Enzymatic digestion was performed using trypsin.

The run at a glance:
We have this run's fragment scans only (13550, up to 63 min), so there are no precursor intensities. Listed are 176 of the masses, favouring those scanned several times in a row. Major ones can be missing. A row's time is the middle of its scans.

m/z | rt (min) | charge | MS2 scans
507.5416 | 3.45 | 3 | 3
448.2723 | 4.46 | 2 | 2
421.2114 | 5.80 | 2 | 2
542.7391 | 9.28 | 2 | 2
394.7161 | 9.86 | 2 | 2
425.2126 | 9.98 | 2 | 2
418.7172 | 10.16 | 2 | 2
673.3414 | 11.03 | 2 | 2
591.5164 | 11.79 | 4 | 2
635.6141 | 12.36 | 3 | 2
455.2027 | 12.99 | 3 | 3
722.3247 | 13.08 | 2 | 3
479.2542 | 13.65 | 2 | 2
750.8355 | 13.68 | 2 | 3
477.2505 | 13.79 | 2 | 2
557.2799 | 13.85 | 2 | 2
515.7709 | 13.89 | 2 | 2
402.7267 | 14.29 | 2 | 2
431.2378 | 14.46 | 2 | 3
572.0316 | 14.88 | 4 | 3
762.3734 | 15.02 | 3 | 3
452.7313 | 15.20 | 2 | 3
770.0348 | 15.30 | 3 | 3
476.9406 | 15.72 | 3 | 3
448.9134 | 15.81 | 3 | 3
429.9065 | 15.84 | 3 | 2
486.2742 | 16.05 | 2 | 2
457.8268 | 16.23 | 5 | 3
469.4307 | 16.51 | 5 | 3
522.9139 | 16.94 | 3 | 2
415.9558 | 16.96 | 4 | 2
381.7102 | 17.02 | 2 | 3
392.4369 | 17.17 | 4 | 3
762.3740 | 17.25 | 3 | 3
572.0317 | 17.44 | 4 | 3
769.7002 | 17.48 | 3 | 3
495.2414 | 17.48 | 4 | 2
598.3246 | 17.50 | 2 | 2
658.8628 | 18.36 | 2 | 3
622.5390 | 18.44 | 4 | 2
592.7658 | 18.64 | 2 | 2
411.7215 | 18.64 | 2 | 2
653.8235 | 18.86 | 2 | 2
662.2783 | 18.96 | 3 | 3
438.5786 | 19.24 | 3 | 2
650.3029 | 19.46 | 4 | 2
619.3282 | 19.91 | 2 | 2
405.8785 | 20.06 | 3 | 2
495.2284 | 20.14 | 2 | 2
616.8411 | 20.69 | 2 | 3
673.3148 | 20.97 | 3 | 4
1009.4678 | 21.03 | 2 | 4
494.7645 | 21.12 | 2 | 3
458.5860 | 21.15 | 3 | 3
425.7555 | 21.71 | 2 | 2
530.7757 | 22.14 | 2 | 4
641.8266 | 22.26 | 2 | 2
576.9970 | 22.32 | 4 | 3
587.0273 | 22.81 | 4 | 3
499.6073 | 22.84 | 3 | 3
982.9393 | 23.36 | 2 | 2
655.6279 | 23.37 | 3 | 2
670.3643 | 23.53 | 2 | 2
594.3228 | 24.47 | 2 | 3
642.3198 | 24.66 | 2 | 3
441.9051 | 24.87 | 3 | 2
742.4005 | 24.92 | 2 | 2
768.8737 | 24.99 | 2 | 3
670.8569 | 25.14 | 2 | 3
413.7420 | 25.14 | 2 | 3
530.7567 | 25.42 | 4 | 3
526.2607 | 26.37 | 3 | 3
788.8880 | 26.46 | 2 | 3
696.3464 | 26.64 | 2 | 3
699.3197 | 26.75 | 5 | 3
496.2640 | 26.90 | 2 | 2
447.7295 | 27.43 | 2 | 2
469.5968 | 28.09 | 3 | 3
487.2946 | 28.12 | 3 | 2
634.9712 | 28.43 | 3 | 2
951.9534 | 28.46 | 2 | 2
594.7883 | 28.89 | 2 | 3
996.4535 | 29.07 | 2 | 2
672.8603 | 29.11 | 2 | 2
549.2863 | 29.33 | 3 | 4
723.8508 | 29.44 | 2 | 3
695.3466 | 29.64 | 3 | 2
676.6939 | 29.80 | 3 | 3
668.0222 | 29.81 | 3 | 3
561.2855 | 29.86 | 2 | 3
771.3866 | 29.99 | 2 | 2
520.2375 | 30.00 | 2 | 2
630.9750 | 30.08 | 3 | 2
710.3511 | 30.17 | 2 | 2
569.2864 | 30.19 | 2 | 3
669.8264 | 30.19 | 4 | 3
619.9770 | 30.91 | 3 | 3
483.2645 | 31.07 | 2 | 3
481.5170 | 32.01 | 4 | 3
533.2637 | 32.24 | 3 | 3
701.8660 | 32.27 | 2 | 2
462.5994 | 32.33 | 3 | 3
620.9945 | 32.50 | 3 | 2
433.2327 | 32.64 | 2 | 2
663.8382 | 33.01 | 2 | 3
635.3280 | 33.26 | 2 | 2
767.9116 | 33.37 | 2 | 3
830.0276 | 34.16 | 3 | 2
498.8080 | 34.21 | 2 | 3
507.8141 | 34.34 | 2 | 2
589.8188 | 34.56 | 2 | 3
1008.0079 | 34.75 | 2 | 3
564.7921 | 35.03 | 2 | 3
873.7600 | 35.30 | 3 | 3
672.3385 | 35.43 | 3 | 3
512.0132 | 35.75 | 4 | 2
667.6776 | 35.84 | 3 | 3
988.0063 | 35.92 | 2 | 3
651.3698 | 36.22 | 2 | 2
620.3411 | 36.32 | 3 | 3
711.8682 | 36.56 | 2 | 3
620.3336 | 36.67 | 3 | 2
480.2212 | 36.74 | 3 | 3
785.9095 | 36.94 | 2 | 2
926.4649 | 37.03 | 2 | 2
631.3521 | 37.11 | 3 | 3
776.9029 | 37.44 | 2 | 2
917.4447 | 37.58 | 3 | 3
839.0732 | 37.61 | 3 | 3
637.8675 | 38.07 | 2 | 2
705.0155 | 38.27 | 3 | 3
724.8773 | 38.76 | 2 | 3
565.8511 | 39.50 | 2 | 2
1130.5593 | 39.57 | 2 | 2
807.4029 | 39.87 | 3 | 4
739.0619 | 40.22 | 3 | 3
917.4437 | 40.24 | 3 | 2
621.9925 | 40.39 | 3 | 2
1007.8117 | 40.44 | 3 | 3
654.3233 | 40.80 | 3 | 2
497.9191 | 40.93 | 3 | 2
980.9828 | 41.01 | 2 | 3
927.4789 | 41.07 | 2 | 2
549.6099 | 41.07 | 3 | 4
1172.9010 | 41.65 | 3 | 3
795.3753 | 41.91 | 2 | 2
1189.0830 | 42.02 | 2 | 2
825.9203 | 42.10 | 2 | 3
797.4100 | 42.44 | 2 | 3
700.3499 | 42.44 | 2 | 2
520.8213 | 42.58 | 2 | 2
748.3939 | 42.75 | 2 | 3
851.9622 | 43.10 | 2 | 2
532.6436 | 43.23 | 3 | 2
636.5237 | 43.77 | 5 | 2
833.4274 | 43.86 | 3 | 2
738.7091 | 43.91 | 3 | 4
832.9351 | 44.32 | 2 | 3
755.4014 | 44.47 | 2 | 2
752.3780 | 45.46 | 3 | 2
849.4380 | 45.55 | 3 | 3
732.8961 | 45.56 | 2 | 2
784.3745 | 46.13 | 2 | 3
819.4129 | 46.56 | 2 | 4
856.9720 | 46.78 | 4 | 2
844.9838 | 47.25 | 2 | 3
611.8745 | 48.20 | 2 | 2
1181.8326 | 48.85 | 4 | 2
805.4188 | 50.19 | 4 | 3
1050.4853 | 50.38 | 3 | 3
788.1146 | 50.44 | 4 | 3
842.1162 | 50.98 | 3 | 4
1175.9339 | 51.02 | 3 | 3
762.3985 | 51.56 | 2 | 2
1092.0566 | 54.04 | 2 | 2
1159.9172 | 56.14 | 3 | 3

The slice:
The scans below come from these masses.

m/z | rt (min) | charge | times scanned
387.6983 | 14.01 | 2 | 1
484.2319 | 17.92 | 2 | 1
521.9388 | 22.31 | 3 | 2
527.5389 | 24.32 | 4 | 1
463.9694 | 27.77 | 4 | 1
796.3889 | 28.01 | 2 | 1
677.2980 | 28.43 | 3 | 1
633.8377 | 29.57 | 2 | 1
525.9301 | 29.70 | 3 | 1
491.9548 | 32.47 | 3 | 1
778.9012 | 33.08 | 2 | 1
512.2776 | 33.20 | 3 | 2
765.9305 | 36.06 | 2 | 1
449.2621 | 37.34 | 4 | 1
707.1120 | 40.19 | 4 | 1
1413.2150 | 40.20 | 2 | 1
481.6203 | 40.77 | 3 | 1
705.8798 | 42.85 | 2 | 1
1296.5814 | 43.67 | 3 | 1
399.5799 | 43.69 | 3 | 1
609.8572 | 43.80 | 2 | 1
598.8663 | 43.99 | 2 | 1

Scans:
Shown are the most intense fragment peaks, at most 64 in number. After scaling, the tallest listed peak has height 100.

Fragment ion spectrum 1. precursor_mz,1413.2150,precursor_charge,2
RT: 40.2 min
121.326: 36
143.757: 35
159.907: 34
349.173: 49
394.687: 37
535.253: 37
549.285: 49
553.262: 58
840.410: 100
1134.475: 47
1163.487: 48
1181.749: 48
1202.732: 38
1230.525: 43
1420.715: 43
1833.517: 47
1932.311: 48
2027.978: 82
Best candidate: ESGPSLVKPSQTLSLTC[Carbamidomethyl]TVSGFSLSDK (low, 60%)
Annotated peaks:
349.173: y(3)
549.285: y(5)
553.262: b(6)-H2O
840.410: y(8)
2027.978: y(19)

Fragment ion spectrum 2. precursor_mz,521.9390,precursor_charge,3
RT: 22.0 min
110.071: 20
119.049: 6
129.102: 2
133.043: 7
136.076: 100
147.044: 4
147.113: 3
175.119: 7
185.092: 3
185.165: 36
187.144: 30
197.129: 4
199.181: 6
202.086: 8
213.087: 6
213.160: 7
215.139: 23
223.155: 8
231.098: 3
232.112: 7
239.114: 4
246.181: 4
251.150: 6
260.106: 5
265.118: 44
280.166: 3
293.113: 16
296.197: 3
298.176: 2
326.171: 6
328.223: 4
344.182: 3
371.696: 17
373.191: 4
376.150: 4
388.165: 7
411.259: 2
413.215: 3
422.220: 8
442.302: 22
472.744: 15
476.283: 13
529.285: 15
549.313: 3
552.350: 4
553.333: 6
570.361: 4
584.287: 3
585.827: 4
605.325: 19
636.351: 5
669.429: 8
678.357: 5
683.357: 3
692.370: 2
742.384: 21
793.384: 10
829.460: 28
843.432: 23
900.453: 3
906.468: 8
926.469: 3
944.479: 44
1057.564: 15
Best candidate: no peptide assigned

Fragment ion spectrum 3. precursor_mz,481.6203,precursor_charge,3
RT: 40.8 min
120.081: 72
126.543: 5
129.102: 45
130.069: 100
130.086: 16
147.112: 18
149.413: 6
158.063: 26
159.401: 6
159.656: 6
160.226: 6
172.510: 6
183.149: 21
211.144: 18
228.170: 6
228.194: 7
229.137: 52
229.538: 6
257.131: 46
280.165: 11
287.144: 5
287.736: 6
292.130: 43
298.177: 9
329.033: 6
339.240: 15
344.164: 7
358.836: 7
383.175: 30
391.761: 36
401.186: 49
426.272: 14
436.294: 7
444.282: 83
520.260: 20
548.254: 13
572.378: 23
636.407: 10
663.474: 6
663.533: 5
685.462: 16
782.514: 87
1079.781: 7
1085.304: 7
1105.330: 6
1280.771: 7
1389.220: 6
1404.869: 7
Best candidate: [Delta:H(2)C(2)]-MVSGFIPLKPTVK (fairly high, 90%)
Annotated peaks:
120.081: imm. F
129.102: y(1)-H2O
130.069: a(1)
130.086: y(1)-NH3
147.112: y(1)
158.063: b(1)
183.149: int IP-CO
211.144: int IP
228.170: y(2)-H2O
229.137: a(2)
257.131: b(2)
280.165: int PTV-H2O
292.130: int SGF
298.177: int PTV
339.240: int PLK
344.164: b(3)
383.175: b(4)-H2O
391.761: y(7) 2+
401.186: b(4)
426.272: y(4)-H2O
436.294: int PLKP
444.282: y(4)
520.260: a(5)
548.254: b(5)
572.378: y(5)
636.407: int PLKPTV
685.462: y(6)
782.514: y(7)

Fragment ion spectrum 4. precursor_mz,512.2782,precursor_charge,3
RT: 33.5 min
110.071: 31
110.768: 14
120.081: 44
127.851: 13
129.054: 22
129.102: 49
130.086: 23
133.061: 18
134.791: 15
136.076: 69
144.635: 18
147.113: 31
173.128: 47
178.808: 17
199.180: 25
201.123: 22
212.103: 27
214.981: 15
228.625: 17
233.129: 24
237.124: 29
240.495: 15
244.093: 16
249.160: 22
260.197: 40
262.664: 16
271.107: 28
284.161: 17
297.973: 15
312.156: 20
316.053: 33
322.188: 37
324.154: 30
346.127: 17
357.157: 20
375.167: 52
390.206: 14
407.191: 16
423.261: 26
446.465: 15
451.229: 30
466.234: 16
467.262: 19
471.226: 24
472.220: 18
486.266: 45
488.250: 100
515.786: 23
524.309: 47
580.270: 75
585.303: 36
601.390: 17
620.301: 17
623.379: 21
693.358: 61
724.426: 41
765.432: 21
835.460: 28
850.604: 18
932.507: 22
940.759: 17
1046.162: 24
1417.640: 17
Best candidate: NPYLPPETVTYLK (high, 99%)
Annotated peaks:
129.102: y(1)-H2O
130.086: y(1)-NH3
136.076: imm. Y
147.113: y(1)
212.103: b(2)
260.197: y(2)
324.154: int PPE
357.157: b(3)-H2O
375.167: b(3)
423.261: y(3)
471.226: b(4)-NH3
488.250: b(4)
524.309: y(4)
585.303: b(5)
623.379: y(5)
724.426: y(6)
835.460: y(7)-H2O
932.507: y(8)-H2O

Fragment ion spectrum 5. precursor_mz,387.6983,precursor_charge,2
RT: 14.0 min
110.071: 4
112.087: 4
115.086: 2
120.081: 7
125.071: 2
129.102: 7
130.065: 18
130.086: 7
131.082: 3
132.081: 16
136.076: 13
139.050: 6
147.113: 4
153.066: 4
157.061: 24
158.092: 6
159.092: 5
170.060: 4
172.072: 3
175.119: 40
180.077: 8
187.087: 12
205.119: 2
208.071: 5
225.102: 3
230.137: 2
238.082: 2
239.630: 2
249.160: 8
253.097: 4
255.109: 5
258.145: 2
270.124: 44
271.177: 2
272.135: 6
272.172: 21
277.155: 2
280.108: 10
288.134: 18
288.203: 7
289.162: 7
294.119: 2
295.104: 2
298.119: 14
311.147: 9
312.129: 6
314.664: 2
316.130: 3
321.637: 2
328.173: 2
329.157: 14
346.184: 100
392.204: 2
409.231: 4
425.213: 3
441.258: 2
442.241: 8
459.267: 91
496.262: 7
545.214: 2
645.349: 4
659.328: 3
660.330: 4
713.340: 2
Best candidate: WELGGGR (fairly high, 85%)
Annotated peaks:
112.087: imm. R-NH3
158.092: y(1)-NH3
159.092: imm. W
172.072: int GGG
175.119: y(1)
230.137: y(5) 2+
272.135: y(3)-NH3
288.134: a(2)
289.162: y(3)
298.119: b(2)-H2O
316.130: b(2)
328.173: y(4)-H2O
329.157: y(4)-NH3
346.184: y(4)
442.241: y(5)-NH3
459.267: y(5)

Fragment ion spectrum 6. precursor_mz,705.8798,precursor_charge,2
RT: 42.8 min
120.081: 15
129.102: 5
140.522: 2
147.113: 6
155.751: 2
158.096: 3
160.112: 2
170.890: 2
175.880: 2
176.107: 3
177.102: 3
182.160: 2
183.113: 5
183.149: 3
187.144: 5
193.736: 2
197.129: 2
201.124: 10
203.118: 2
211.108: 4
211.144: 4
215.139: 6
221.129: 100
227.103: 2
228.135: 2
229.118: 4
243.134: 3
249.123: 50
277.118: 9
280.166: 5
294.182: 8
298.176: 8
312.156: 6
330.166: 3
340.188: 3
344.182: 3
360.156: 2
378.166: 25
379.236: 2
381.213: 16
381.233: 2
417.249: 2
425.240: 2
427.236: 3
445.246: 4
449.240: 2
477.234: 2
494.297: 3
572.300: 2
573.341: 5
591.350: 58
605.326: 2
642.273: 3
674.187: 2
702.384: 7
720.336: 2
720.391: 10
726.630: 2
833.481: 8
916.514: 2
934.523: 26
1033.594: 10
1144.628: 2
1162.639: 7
Best candidate: TFEVTLEPLSFK (high, 99%)
Annotated peaks:
120.081: imm. F
129.102: y(1)-H2O
147.113: y(1)
183.113: int VT-H2O
183.149: int PL-CO
187.144: int TL-CO
197.129: int TL-H2O
201.124: int VT
211.108: int EV-H2O
211.144: int PL
215.139: int TL
221.129: a(2)
227.103: int EP
229.118: int EV
243.134: int LE
249.123: b(2)
277.118: int FE
280.166: int PLS-H2O
294.182: y(2)
298.176: int PLS
312.156: int EVT-H2O
330.166: int EVT
340.188: int LEP
344.182: int TLE
360.156: b(3)-H2O
378.166: b(3)
381.213: y(3)
445.246: int PLSF
449.240: a(4)
477.234: b(4)
494.297: y(4)
573.341: y(5)-H2O
591.350: y(5)
702.384: y(6)-H2O
720.391: y(6)
833.481: y(7)
916.514: y(8)-H2O
934.523: y(8)
1033.594: y(9)
1144.628: y(10)-H2O
1162.639: y(10)

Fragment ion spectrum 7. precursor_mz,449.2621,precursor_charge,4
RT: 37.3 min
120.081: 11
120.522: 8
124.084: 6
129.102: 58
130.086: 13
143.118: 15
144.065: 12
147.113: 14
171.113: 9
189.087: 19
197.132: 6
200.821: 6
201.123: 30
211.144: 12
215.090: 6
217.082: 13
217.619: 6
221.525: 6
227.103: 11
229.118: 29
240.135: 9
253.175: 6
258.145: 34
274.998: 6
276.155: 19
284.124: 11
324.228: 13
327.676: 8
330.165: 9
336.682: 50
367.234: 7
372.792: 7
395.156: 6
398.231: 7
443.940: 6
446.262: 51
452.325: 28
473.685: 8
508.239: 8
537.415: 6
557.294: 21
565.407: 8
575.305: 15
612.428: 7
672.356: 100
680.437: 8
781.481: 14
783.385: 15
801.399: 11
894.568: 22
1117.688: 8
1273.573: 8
Best candidate: DTIIKPLLVEPEGLEK (high, 99%)
Annotated peaks:
129.102: y(1)-H2O
130.086: y(1)-NH3
143.118: int GL-CO
147.113: y(1)
171.113: int GL
189.087: a(2)
201.123: int VE-CO
211.144: int PL
217.082: b(2)
227.103: int EP
229.118: int VE
258.145: y(2)-H2O
276.155: y(2)
284.124: int PEG
324.228: int PLL
327.676: y(6)-H2O 2+
330.165: b(3)
336.682: y(6) 2+
446.262: y(4)
452.325: int IIKP
557.294: y(5)-H2O
575.305: y(5)
672.356: y(6)
781.481: b(7)
783.385: y(7)-H2O
801.399: y(7)
894.568: b(8)

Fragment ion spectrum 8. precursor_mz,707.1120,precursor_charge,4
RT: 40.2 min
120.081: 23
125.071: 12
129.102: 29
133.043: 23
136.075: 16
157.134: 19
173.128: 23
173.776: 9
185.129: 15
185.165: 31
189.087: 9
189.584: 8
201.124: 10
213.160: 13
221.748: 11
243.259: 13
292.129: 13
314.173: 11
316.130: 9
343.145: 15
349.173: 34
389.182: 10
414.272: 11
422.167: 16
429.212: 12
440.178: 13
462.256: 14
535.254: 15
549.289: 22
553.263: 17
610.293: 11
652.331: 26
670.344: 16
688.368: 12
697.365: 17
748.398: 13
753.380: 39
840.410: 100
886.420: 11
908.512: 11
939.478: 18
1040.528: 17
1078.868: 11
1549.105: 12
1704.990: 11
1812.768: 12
Best candidate: ESGPSLVKPSQTLSLTC[Carbamidomethyl]TVSGFSLSDK (fairly high, 90%)
Annotated peaks:
120.081: imm. F
129.102: y(1)-H2O
133.043: imm. C(cam)
173.128: int SL-CO
185.165: int LV-CO
189.087: a(2)
201.124: int SL
213.160: int LV
292.129: int SGF
349.173: y(3)
440.178: b(5)-H2O
462.256: y(4)
549.289: y(5)
553.263: b(6)-H2O
652.331: b(7)-H2O
670.344: b(7)
697.365: b(14)-H2O 2+
753.380: y(7)
840.410: y(8)
939.478: y(9)
1040.528: y(10)

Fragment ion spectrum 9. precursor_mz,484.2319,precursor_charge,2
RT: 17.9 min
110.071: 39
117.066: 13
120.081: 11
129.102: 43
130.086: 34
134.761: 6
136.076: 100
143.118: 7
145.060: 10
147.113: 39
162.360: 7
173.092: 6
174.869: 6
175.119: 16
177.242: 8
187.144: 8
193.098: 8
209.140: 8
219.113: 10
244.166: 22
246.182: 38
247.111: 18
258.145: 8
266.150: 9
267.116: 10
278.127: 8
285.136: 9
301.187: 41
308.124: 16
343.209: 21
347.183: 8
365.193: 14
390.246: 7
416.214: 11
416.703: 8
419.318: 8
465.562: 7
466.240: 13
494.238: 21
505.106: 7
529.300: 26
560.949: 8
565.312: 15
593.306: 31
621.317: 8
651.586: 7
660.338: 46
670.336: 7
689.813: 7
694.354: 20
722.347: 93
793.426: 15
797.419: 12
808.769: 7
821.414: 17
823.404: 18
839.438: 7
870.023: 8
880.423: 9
Best candidate: SGYMLDGPK (high, 99%)
Annotated peaks:
117.066: a(2)
129.102: y(1)-H2O
130.086: y(1)-NH3
136.076: imm. Y
145.060: b(2)
147.113: y(1)
244.166: y(2)
301.187: y(3)
308.124: b(3)
416.214: y(4)
529.300: y(5)
660.338: y(6)
823.404: y(7)
880.423: y(8)

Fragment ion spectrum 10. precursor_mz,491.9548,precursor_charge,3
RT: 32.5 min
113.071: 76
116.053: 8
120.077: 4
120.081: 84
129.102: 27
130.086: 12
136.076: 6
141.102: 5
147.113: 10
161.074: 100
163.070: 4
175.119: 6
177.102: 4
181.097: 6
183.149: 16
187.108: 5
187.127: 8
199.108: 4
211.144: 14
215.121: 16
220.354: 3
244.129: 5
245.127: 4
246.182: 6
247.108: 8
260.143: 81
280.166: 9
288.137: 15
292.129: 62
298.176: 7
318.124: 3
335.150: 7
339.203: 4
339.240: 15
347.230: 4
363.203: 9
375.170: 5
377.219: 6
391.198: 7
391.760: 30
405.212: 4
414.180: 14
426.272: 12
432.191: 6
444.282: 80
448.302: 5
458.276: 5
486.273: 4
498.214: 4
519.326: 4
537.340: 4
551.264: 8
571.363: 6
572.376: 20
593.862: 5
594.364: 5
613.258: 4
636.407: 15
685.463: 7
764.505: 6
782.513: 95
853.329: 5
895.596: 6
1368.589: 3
Compared with scan 3, the neutral mass is about 31.00 Da heavier. Recurring here: that scan's y(1), y(4), y(5), y(6), y(7) and y(7) 2+. Shifted by that mass: scan 3's b(2) to 288.137, b(3) to 375.170, b(4) to 432.191.
Best candidate: [Carbamidomethyl]-MVSGFIPLKPTVK (medium, 65%); alternatively M[Carbamidomethyl]VSGFIPLKPTVK (very low, 10%)
The doubt is over which residue is modified.
Annotated peaks for the first candidate:
120.081: imm. F
129.102: y(1)-H2O
130.086: y(1)-NH3
147.113: y(1)
161.074: a(1)
181.097: int PT-H2O
183.149: int IP-CO
187.108: int VS
199.108: int PT
211.144: int IP
244.129: int VSG
246.182: y(2)
260.143: a(2)
280.166: int PTV-H2O
288.137: b(2)
292.129: int SGF
298.176: int PTV
339.240: int PLK
347.230: y(3)
375.170: b(3)
391.198: int VSGF
391.760: y(7) 2+
405.212: int SGFI
414.180: b(4)-H2O
426.272: y(4)-H2O
432.191: b(4)
444.282: y(4)
448.302: y(8) 2+
537.340: int PLKPT
572.376: y(5)
593.862: y(11) 2+
594.364: y(11) 2+ iso1
636.407: int PLKPTV
685.463: y(6)
764.505: y(7)-H2O
782.513: y(7)
895.596: y(8)

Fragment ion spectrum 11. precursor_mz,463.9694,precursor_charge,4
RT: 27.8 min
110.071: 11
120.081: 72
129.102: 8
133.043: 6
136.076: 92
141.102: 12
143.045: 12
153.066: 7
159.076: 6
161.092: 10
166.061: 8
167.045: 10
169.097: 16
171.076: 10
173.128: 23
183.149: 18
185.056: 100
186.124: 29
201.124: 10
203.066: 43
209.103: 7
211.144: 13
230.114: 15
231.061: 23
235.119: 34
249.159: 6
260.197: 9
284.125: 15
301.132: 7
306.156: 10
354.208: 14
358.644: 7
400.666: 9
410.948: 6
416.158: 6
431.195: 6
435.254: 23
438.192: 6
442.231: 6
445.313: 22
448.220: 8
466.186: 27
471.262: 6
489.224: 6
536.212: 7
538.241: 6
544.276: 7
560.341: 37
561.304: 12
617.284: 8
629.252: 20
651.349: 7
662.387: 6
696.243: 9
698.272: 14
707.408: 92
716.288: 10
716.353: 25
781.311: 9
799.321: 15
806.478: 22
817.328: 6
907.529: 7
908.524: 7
Best candidate: DDPHAC[Carbamidomethyl]YSTVFDK[Carbamidomethyl]LK (medium, 70%)
Annotated peaks:
110.071: imm. H
120.081: imm. F
129.102: y(1)-H2O
133.043: imm. C(cam)
136.076: imm. Y
173.128: int TV-CO
201.124: int TV
203.066: a(2)
209.103: int HA
231.061: b(2)
235.119: int PH
260.197: y(2)
306.156: int PHA
354.208: y(5) 2+
445.313: y(3)
448.220: int FDK[Carbamidomethyl]
466.186: int PHAC[Carbamidomethyl]
536.212: b(5)
560.341: y(4)
561.304: int FDK[Carbamidomethyl]L
629.252: int PHAC[Carbamidomethyl]Y
696.243: b(6)
707.408: y(5)
716.288: int PHAC[Carbamidomethyl]YS
806.478: y(6)
907.529: y(7)
908.524: y(7) iso1

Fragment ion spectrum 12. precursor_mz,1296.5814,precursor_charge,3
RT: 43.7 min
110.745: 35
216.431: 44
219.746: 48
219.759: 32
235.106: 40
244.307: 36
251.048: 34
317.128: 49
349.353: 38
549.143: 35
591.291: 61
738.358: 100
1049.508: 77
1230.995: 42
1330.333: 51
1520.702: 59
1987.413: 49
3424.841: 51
Best candidate: VC[Carbamidomethyl]GLC[Carbamidomethyl]GNFDGVQNNDLTSSSLQVEENPVDFGNSWK selected as M+1 (low, 55%)
Annotated peaks:
317.128: b(3)
591.291: y(5)
738.358: y(6)
1049.508: y(9)
1520.702: y(13)

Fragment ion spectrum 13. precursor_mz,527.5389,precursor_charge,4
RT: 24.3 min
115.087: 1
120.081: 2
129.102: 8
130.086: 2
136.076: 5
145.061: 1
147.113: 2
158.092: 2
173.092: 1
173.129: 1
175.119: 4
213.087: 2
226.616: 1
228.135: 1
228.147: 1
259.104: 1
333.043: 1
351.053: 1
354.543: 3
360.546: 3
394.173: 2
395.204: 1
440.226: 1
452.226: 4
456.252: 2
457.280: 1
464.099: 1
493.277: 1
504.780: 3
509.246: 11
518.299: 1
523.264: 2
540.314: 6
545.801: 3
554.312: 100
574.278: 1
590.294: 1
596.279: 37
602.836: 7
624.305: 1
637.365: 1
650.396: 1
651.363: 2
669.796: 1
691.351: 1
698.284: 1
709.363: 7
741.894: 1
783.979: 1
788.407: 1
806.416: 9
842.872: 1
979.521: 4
Best candidate: KEEAPSLRPVPPPISGGGYR (high, 99%)
Annotated peaks:
136.076: imm. Y
145.061: int SG
158.092: y(1)-NH3
175.119: y(1)
226.616: y(4) 2+
259.104: int SGGG
395.204: y(3)
452.226: y(4)
456.252: b(8) 2+
504.780: b(9) 2+
509.246: y(5)
545.801: b(10)-NH3 2+
554.312: b(10) 2+
596.279: y(6)
602.836: b(11) 2+
624.305: b(6)-H2O
650.396: int PSLRPV
651.363: b(12) 2+
691.351: y(7)-H2O
709.363: y(7)
788.407: y(8)-H2O
806.416: y(8)

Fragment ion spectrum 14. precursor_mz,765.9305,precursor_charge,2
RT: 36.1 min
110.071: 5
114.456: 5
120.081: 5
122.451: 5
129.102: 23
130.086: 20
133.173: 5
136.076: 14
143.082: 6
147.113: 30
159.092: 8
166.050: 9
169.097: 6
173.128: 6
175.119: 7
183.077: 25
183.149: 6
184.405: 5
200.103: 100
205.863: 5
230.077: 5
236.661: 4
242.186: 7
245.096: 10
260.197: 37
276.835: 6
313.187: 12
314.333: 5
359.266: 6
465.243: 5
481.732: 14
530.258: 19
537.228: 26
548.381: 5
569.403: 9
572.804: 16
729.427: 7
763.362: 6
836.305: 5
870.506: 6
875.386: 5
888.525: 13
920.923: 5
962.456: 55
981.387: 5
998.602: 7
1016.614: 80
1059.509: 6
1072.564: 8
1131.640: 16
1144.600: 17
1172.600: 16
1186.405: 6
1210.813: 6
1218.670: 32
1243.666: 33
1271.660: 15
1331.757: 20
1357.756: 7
Best candidate: AQLSDPTLNPLVLK with a sodium ion in place of a proton (+21.982 Da) (unlocalised) (fairly high, 90%)
Annotated peaks:
129.102: y(1)-H2O
130.086: y(1)-NH3
147.113: y(1)
183.077: b(2)-NH3
200.103: b(2)
242.186: y(2)-H2O
260.197: y(2)
313.187: b(3)
359.266: y(3)
537.228: b(5)
569.403: y(5)
962.456: b(9)
1059.509: b(10)
1131.640: y(10)
1144.600: a(11)
1172.600: b(11)
1218.670: y(11)
1243.666: a(12)
1271.660: b(12)
1331.757: y(12)

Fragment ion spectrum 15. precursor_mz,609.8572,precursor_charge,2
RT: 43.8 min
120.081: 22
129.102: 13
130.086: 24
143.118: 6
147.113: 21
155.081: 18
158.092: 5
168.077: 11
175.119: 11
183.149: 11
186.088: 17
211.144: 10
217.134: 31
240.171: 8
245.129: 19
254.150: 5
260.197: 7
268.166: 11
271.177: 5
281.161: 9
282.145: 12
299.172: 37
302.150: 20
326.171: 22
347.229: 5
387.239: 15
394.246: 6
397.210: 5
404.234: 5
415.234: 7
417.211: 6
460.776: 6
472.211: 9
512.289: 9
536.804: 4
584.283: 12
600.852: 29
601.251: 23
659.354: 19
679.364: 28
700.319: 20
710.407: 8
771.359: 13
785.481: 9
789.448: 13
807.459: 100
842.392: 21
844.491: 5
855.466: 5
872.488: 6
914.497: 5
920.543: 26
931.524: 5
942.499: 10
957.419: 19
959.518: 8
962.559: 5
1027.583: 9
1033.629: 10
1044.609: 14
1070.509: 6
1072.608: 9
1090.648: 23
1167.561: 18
Best candidate: QGLLPVLESLK with a sodium ion in place of a proton (+21.982 Da) (unlocalised) (fairly high, 90%)
Annotated peaks:
129.102: y(1)-H2O
130.086: y(1)-NH3
147.113: y(1)
158.092: a(2)
168.077: b(2)-H2O
183.149: int LP-CO
186.088: b(2)
211.144: int LP
260.197: y(2)
271.177: a(3)
281.161: b(3)-H2O
282.145: b(3)-NH3
299.172: b(3)
347.229: y(3)
394.246: b(4)-H2O
404.234: y(7) 2+
460.776: y(8) 2+
600.852: p-H2O 2+
710.407: y(6)
789.448: y(7)-H2O
807.459: y(7)
844.491: a(8)
855.466: b(8)-NH3
872.488: b(8)
920.543: y(8)
931.524: a(9)
942.499: b(9)-NH3
959.518: b(9)
1033.629: y(9)
1044.609: a(10)
1072.608: b(10)
1090.648: y(10)

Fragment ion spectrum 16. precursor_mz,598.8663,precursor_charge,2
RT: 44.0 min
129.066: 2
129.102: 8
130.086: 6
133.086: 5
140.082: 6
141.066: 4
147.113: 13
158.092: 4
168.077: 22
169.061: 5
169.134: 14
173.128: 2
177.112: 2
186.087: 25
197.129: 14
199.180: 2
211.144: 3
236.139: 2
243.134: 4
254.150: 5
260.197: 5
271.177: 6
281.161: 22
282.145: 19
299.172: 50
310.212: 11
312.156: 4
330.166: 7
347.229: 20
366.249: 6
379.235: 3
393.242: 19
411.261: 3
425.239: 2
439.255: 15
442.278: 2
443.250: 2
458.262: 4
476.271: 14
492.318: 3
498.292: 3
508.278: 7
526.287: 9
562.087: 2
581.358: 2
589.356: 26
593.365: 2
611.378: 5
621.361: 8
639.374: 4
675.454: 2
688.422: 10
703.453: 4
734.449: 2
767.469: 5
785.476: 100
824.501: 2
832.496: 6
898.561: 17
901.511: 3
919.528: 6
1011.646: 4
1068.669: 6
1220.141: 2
Compared with scan 15, the neutral mass is about 21.98 Da lighter. The peaks in common include scan 15's b(2), b(3), y(1), y(2) and y(3). Shifted by that mass, divided by the ion's charge: that scan's y(6) to 688.422, y(7) to 785.476, y(7) 2+ to 393.242, y(8) to 898.561, y(9) to 1011.646.
Best candidate: QGLLPVLESLK (high, 99%)
Annotated peaks:
129.102: y(1)-H2O
130.086: y(1)-NH3
147.113: y(1)
158.092: a(2)
168.077: b(2)-H2O
169.061: b(2)-NH3
169.134: int PV-CO
186.087: b(2)
197.129: int PV
211.144: int LP
243.134: int LE
260.197: y(2)
271.177: a(3)
281.161: b(3)-H2O
282.145: b(3)-NH3
299.172: b(3)
310.212: int LPV
312.156: int LES-H2O
330.166: int LES
347.229: y(3)
393.242: y(7) 2+
439.255: int PVLE
443.250: int LESL
458.262: y(4)-H2O
476.271: y(4)
526.287: int PVLES
589.356: y(5)
639.374: int PVLESL
688.422: y(6)
703.453: b(7)-H2O
767.469: y(7)-H2O
785.476: y(7)
832.496: b(8)-H2O
898.561: y(8)
919.528: b(9)-H2O
1011.646: y(9)
1068.669: y(10)

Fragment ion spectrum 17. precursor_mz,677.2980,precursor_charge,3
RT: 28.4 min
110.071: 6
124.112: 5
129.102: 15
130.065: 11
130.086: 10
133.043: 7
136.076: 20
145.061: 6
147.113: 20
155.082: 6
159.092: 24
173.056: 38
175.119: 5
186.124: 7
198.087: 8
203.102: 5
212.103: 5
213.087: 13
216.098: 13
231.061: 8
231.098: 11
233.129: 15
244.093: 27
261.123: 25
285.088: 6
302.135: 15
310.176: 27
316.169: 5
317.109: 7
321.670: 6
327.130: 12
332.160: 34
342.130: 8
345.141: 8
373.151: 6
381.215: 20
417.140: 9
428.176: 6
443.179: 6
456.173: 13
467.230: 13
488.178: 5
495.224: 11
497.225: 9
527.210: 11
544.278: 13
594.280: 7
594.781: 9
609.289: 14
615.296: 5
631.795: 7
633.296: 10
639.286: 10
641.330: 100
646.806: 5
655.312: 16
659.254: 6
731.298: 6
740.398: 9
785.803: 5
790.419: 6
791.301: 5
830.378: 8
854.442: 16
Best candidate: DGATEAWDDSQNVPYAYK (high, 99%)
Annotated peaks:
129.102: y(1)-H2O
130.086: y(1)-NH3
136.076: imm. Y
145.061: a(2)
147.113: y(1)
159.092: imm. W
173.056: b(2)
203.102: int TE-CO
213.087: int TE-H2O
216.098: a(3)
231.061: int DD
231.098: int TE
233.129: int PY-CO
244.093: b(3)
261.123: int PY
302.135: int ATE
310.176: y(2)
327.130: b(4)-H2O
332.160: int PYA
345.141: b(4)
373.151: int AWD
381.215: y(3)
417.140: int WDD
456.173: b(5)-H2O
488.178: int AWDD
495.224: int PYAY
527.210: b(6)-H2O
544.278: y(4)
641.330: y(5)
731.298: b(7)
740.398: y(6)
854.442: y(7)

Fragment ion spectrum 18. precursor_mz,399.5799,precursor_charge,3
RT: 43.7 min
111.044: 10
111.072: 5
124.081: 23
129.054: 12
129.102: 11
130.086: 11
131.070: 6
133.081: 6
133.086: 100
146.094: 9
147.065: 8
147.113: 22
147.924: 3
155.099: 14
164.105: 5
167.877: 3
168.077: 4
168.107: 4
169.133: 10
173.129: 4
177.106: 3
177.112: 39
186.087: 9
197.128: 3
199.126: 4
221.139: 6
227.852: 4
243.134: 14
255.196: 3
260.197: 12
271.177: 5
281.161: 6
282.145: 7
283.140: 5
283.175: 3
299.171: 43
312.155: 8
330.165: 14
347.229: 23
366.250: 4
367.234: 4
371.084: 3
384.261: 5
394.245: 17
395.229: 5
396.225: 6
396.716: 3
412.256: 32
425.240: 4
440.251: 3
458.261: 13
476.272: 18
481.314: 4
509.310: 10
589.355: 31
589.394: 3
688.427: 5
Same neutral mass as scan 16, in a different charge state and at about the same time. Shared peaks include scan 16's b(2), b(3), y(1), y(2), y(3), y(4), y(5) and y(6).
Best candidate: QGLLPVLESLK (high, 99%)
Annotated peaks:
129.102: y(1)-H2O
130.086: y(1)-NH3
147.113: y(1)
168.077: b(2)-H2O
169.133: int PV-CO
186.087: b(2)
197.128: int PV
243.134: int LE
260.197: y(2)
271.177: a(3)
281.161: b(3)-H2O
282.145: b(3)-NH3
299.171: b(3)
312.155: int LES-H2O
330.165: int LES
347.229: y(3)
384.261: a(4)
394.245: b(4)-H2O
395.229: b(4)-NH3
412.256: b(4)
458.261: y(4)-H2O
476.272: y(4)
481.314: a(5)
509.310: b(5)
589.355: y(5)
688.427: y(6)

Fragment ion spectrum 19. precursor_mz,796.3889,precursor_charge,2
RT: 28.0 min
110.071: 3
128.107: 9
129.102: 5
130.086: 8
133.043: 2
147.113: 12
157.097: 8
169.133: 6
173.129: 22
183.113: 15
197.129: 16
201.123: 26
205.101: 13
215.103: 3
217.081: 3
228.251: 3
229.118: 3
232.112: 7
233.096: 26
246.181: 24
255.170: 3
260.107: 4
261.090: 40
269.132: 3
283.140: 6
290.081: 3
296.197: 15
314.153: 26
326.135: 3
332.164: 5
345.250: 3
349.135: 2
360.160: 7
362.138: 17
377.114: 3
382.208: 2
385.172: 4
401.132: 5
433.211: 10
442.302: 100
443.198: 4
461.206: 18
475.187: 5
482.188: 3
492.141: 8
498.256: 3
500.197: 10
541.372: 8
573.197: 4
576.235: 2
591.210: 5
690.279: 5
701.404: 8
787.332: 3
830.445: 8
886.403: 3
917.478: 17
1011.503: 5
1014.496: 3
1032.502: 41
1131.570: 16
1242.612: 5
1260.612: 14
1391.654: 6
Best candidate: VTMEVDAEC[Carbamidomethyl]VP[Oxidation]VVK (high, 99%)
Annotated peaks:
129.102: y(1)-H2O
130.086: y(1)-NH3
133.043: imm. C(cam)
147.113: y(1)
173.129: a(2)
183.113: b(2)-H2O
201.123: b(2)
246.181: y(2)
314.153: b(3)-H2O
332.164: b(3)
345.250: y(3)
360.160: int MEV
362.138: int TME
433.211: a(4)
443.198: b(4)-H2O
461.206: b(4)
475.187: int MEVD
917.478: y(8)
1014.496: y(9)-H2O
1032.502: y(9)
1131.570: y(10)
1242.612: y(11)-H2O
1260.612: y(11)
1391.654: y(12)

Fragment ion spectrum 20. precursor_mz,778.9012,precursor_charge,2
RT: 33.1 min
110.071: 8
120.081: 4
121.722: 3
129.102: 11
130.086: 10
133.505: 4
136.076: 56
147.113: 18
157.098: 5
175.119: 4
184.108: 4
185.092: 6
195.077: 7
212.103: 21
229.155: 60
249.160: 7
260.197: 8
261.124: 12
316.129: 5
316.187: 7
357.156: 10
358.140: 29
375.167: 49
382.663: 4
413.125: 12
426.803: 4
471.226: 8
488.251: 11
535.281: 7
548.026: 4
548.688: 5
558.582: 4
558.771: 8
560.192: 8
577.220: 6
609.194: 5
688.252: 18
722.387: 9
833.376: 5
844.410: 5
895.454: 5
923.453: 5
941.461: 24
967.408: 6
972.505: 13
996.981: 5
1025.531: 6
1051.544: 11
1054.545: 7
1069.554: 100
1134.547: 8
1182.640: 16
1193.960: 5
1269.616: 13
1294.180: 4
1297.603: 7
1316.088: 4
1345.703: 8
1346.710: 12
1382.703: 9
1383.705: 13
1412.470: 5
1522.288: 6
Compared with scan 4, the neutral mass is about 21.98 Da heavier. The peaks in common include that scan's b(2), b(3), b(4), y(1) and y(2).
Best candidate: NPYLPPETVTYLK plus a sodium ion in place of a proton (+21.982 Da), site not determined (fairly high, 90%)
Annotated peaks:
129.102: y(1)-H2O
130.086: y(1)-NH3
136.076: imm. Y
147.113: y(1)
184.108: a(2)
195.077: b(2)-NH3
212.103: b(2)
260.197: y(2)
261.124: int PY
357.156: b(3)-H2O
358.140: b(3)-NH3
375.167: b(3)
471.226: b(4)-NH3
488.251: b(4)
535.281: y(9) 2+
833.376: b(7)
972.505: y(8)
1051.544: y(9)-H2O
1069.554: y(9)
1134.547: b(10)
1182.640: y(10)
1269.616: a(11)
1297.603: b(11)
1345.703: y(11)
1346.710: y(11) iso1

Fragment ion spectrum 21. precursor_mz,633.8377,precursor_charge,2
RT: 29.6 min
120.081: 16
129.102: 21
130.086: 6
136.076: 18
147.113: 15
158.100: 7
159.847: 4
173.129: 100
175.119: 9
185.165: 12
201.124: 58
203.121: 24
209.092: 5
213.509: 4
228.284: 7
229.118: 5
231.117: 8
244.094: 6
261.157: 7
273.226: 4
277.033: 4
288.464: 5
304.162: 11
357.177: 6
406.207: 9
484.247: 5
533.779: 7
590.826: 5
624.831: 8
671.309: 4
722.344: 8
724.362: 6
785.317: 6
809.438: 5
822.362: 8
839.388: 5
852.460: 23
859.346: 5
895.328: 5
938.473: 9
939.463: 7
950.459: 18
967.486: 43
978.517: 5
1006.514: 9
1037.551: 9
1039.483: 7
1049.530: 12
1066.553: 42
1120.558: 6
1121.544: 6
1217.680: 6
Best candidate: SLVDLQLTNNK, carrying a sodium ion in place of a proton (+21.982 Da) at an undetermined site (very low, 35%)
Annotated peaks:
129.102: y(1)-H2O
130.086: y(1)-NH3
147.113: y(1)
173.129: a(2)
201.124: b(2)
261.157: y(2)
484.247: y(8) 2+
533.779: y(9) 2+
624.831: p-H2O 2+
950.459: y(8)-NH3
967.486: y(8)
1006.514: b(9)
1049.530: y(9)-NH3
1066.553: y(9)
1120.558: b(10)

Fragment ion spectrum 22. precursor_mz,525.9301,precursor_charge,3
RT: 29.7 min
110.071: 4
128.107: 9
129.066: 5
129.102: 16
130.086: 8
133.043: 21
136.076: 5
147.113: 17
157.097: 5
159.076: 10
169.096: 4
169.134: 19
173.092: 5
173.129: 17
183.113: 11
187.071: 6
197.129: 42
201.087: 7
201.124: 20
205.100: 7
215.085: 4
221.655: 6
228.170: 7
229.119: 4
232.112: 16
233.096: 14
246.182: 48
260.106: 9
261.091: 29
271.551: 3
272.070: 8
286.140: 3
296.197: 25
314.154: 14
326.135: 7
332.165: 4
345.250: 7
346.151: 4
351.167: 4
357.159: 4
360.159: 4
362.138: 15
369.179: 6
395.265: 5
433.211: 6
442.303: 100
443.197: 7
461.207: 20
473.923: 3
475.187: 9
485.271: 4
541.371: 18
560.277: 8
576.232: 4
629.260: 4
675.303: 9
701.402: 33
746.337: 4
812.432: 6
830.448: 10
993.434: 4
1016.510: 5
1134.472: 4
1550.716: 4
Against scan 19, the neutral mass is about 15.99 Da lighter. Recurring here: that scan's b(2), b(3), b(4), y(1), y(2) and y(3). Moved by the same mass: scan 19's y(9) to 1016.510.
Best candidate: VTMEVDAEC[Carbamidomethyl]VPVVK (high, 99%)
Annotated peaks:
129.102: y(1)-H2O
130.086: y(1)-NH3
133.043: imm. C(cam)
147.113: y(1)
159.076: int DA-CO
169.134: int VP-CO
173.092: int AE-CO
173.129: y(3) 2+
183.113: b(2)-H2O
187.071: int DA
197.129: int VP
201.087: int AE
201.124: b(2)
205.100: int TM-CO
215.085: int TM-H2O
221.655: y(4) 2+
228.170: y(2)-H2O
229.119: int EV
232.112: int C[Carbamidomethyl]V-CO
233.096: int TM
246.182: y(2)
260.106: int C[Carbamidomethyl]V
261.091: int ME
286.140: int VDA
296.197: int VPV
314.154: b(3)-H2O
332.165: b(3)
345.250: y(3)
357.159: int C[Carbamidomethyl]VP
360.159: int MEV
362.138: int TME
395.265: int VPVV
433.211: a(4)
442.303: y(4)
443.197: b(4)-H2O
461.207: b(4)
475.187: int MEVD
541.371: y(5)
560.277: b(5)
675.303: b(6)
701.402: y(6)
746.337: b(7)
812.432: y(7)-H2O
830.448: y(7)
1016.510: y(9)
1134.472: b(10)

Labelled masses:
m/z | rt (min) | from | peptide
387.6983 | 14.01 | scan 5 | WELGGGR
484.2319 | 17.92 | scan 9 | SGYMLDGPK
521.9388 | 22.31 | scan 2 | no label
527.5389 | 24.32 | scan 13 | KEEAPSLRPVPPPISGGGYR
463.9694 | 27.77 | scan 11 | DDPHAC[Carbamidomethyl]YSTVFDK[Carbamidomethyl]LK (uncertain)
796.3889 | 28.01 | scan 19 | VTMEVDAEC[Carbamidomethyl]VP[Oxidation]VVK
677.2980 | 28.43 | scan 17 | DGATEAWDDSQNVPYAYK
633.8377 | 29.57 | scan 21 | SLVDLQLTNNK with a sodium ion in place of a proton (+21.982 Da); the site is not settled (only a guess)
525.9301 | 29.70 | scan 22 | VTMEVDAEC[Carbamidomethyl]VPVVK
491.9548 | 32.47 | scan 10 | [Carbamidomethyl]-MVSGFIPLKPTVK (uncertain)
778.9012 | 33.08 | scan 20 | NPYLPPETVTYLK with a sodium ion in place of a proton (+21.982 Da) (unlocalised)
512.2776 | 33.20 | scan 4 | NPYLPPETVTYLK
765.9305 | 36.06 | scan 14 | AQLSDPTLNPLVLK with a sodium ion in place of a proton (+21.982 Da); the site is not settled
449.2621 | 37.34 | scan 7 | DTIIKPLLVEPEGLEK
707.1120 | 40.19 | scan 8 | ESGPSLVKPSQTLSLTC[Carbamidomethyl]TVSGFSLSDK
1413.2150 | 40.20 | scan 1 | ESGPSLVKPSQTLSLTC[Carbamidomethyl]TVSGFSLSDK (uncertain)
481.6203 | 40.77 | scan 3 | [Delta:H(2)C(2)]-MVSGFIPLKPTVK
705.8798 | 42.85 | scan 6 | TFEVTLEPLSFK
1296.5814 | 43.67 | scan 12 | VC[Carbamidomethyl]GLC[Carbamidomethyl]GNFDGVQNNDLTSSSLQVEENPVDFGNSWK selected as M+1 (uncertain)
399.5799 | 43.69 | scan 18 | QGLLPVLESLK
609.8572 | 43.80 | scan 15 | QGLLPVLESLK + a sodium ion in place of a proton (+21.982 Da) (site open)
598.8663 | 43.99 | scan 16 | QGLLPVLESLK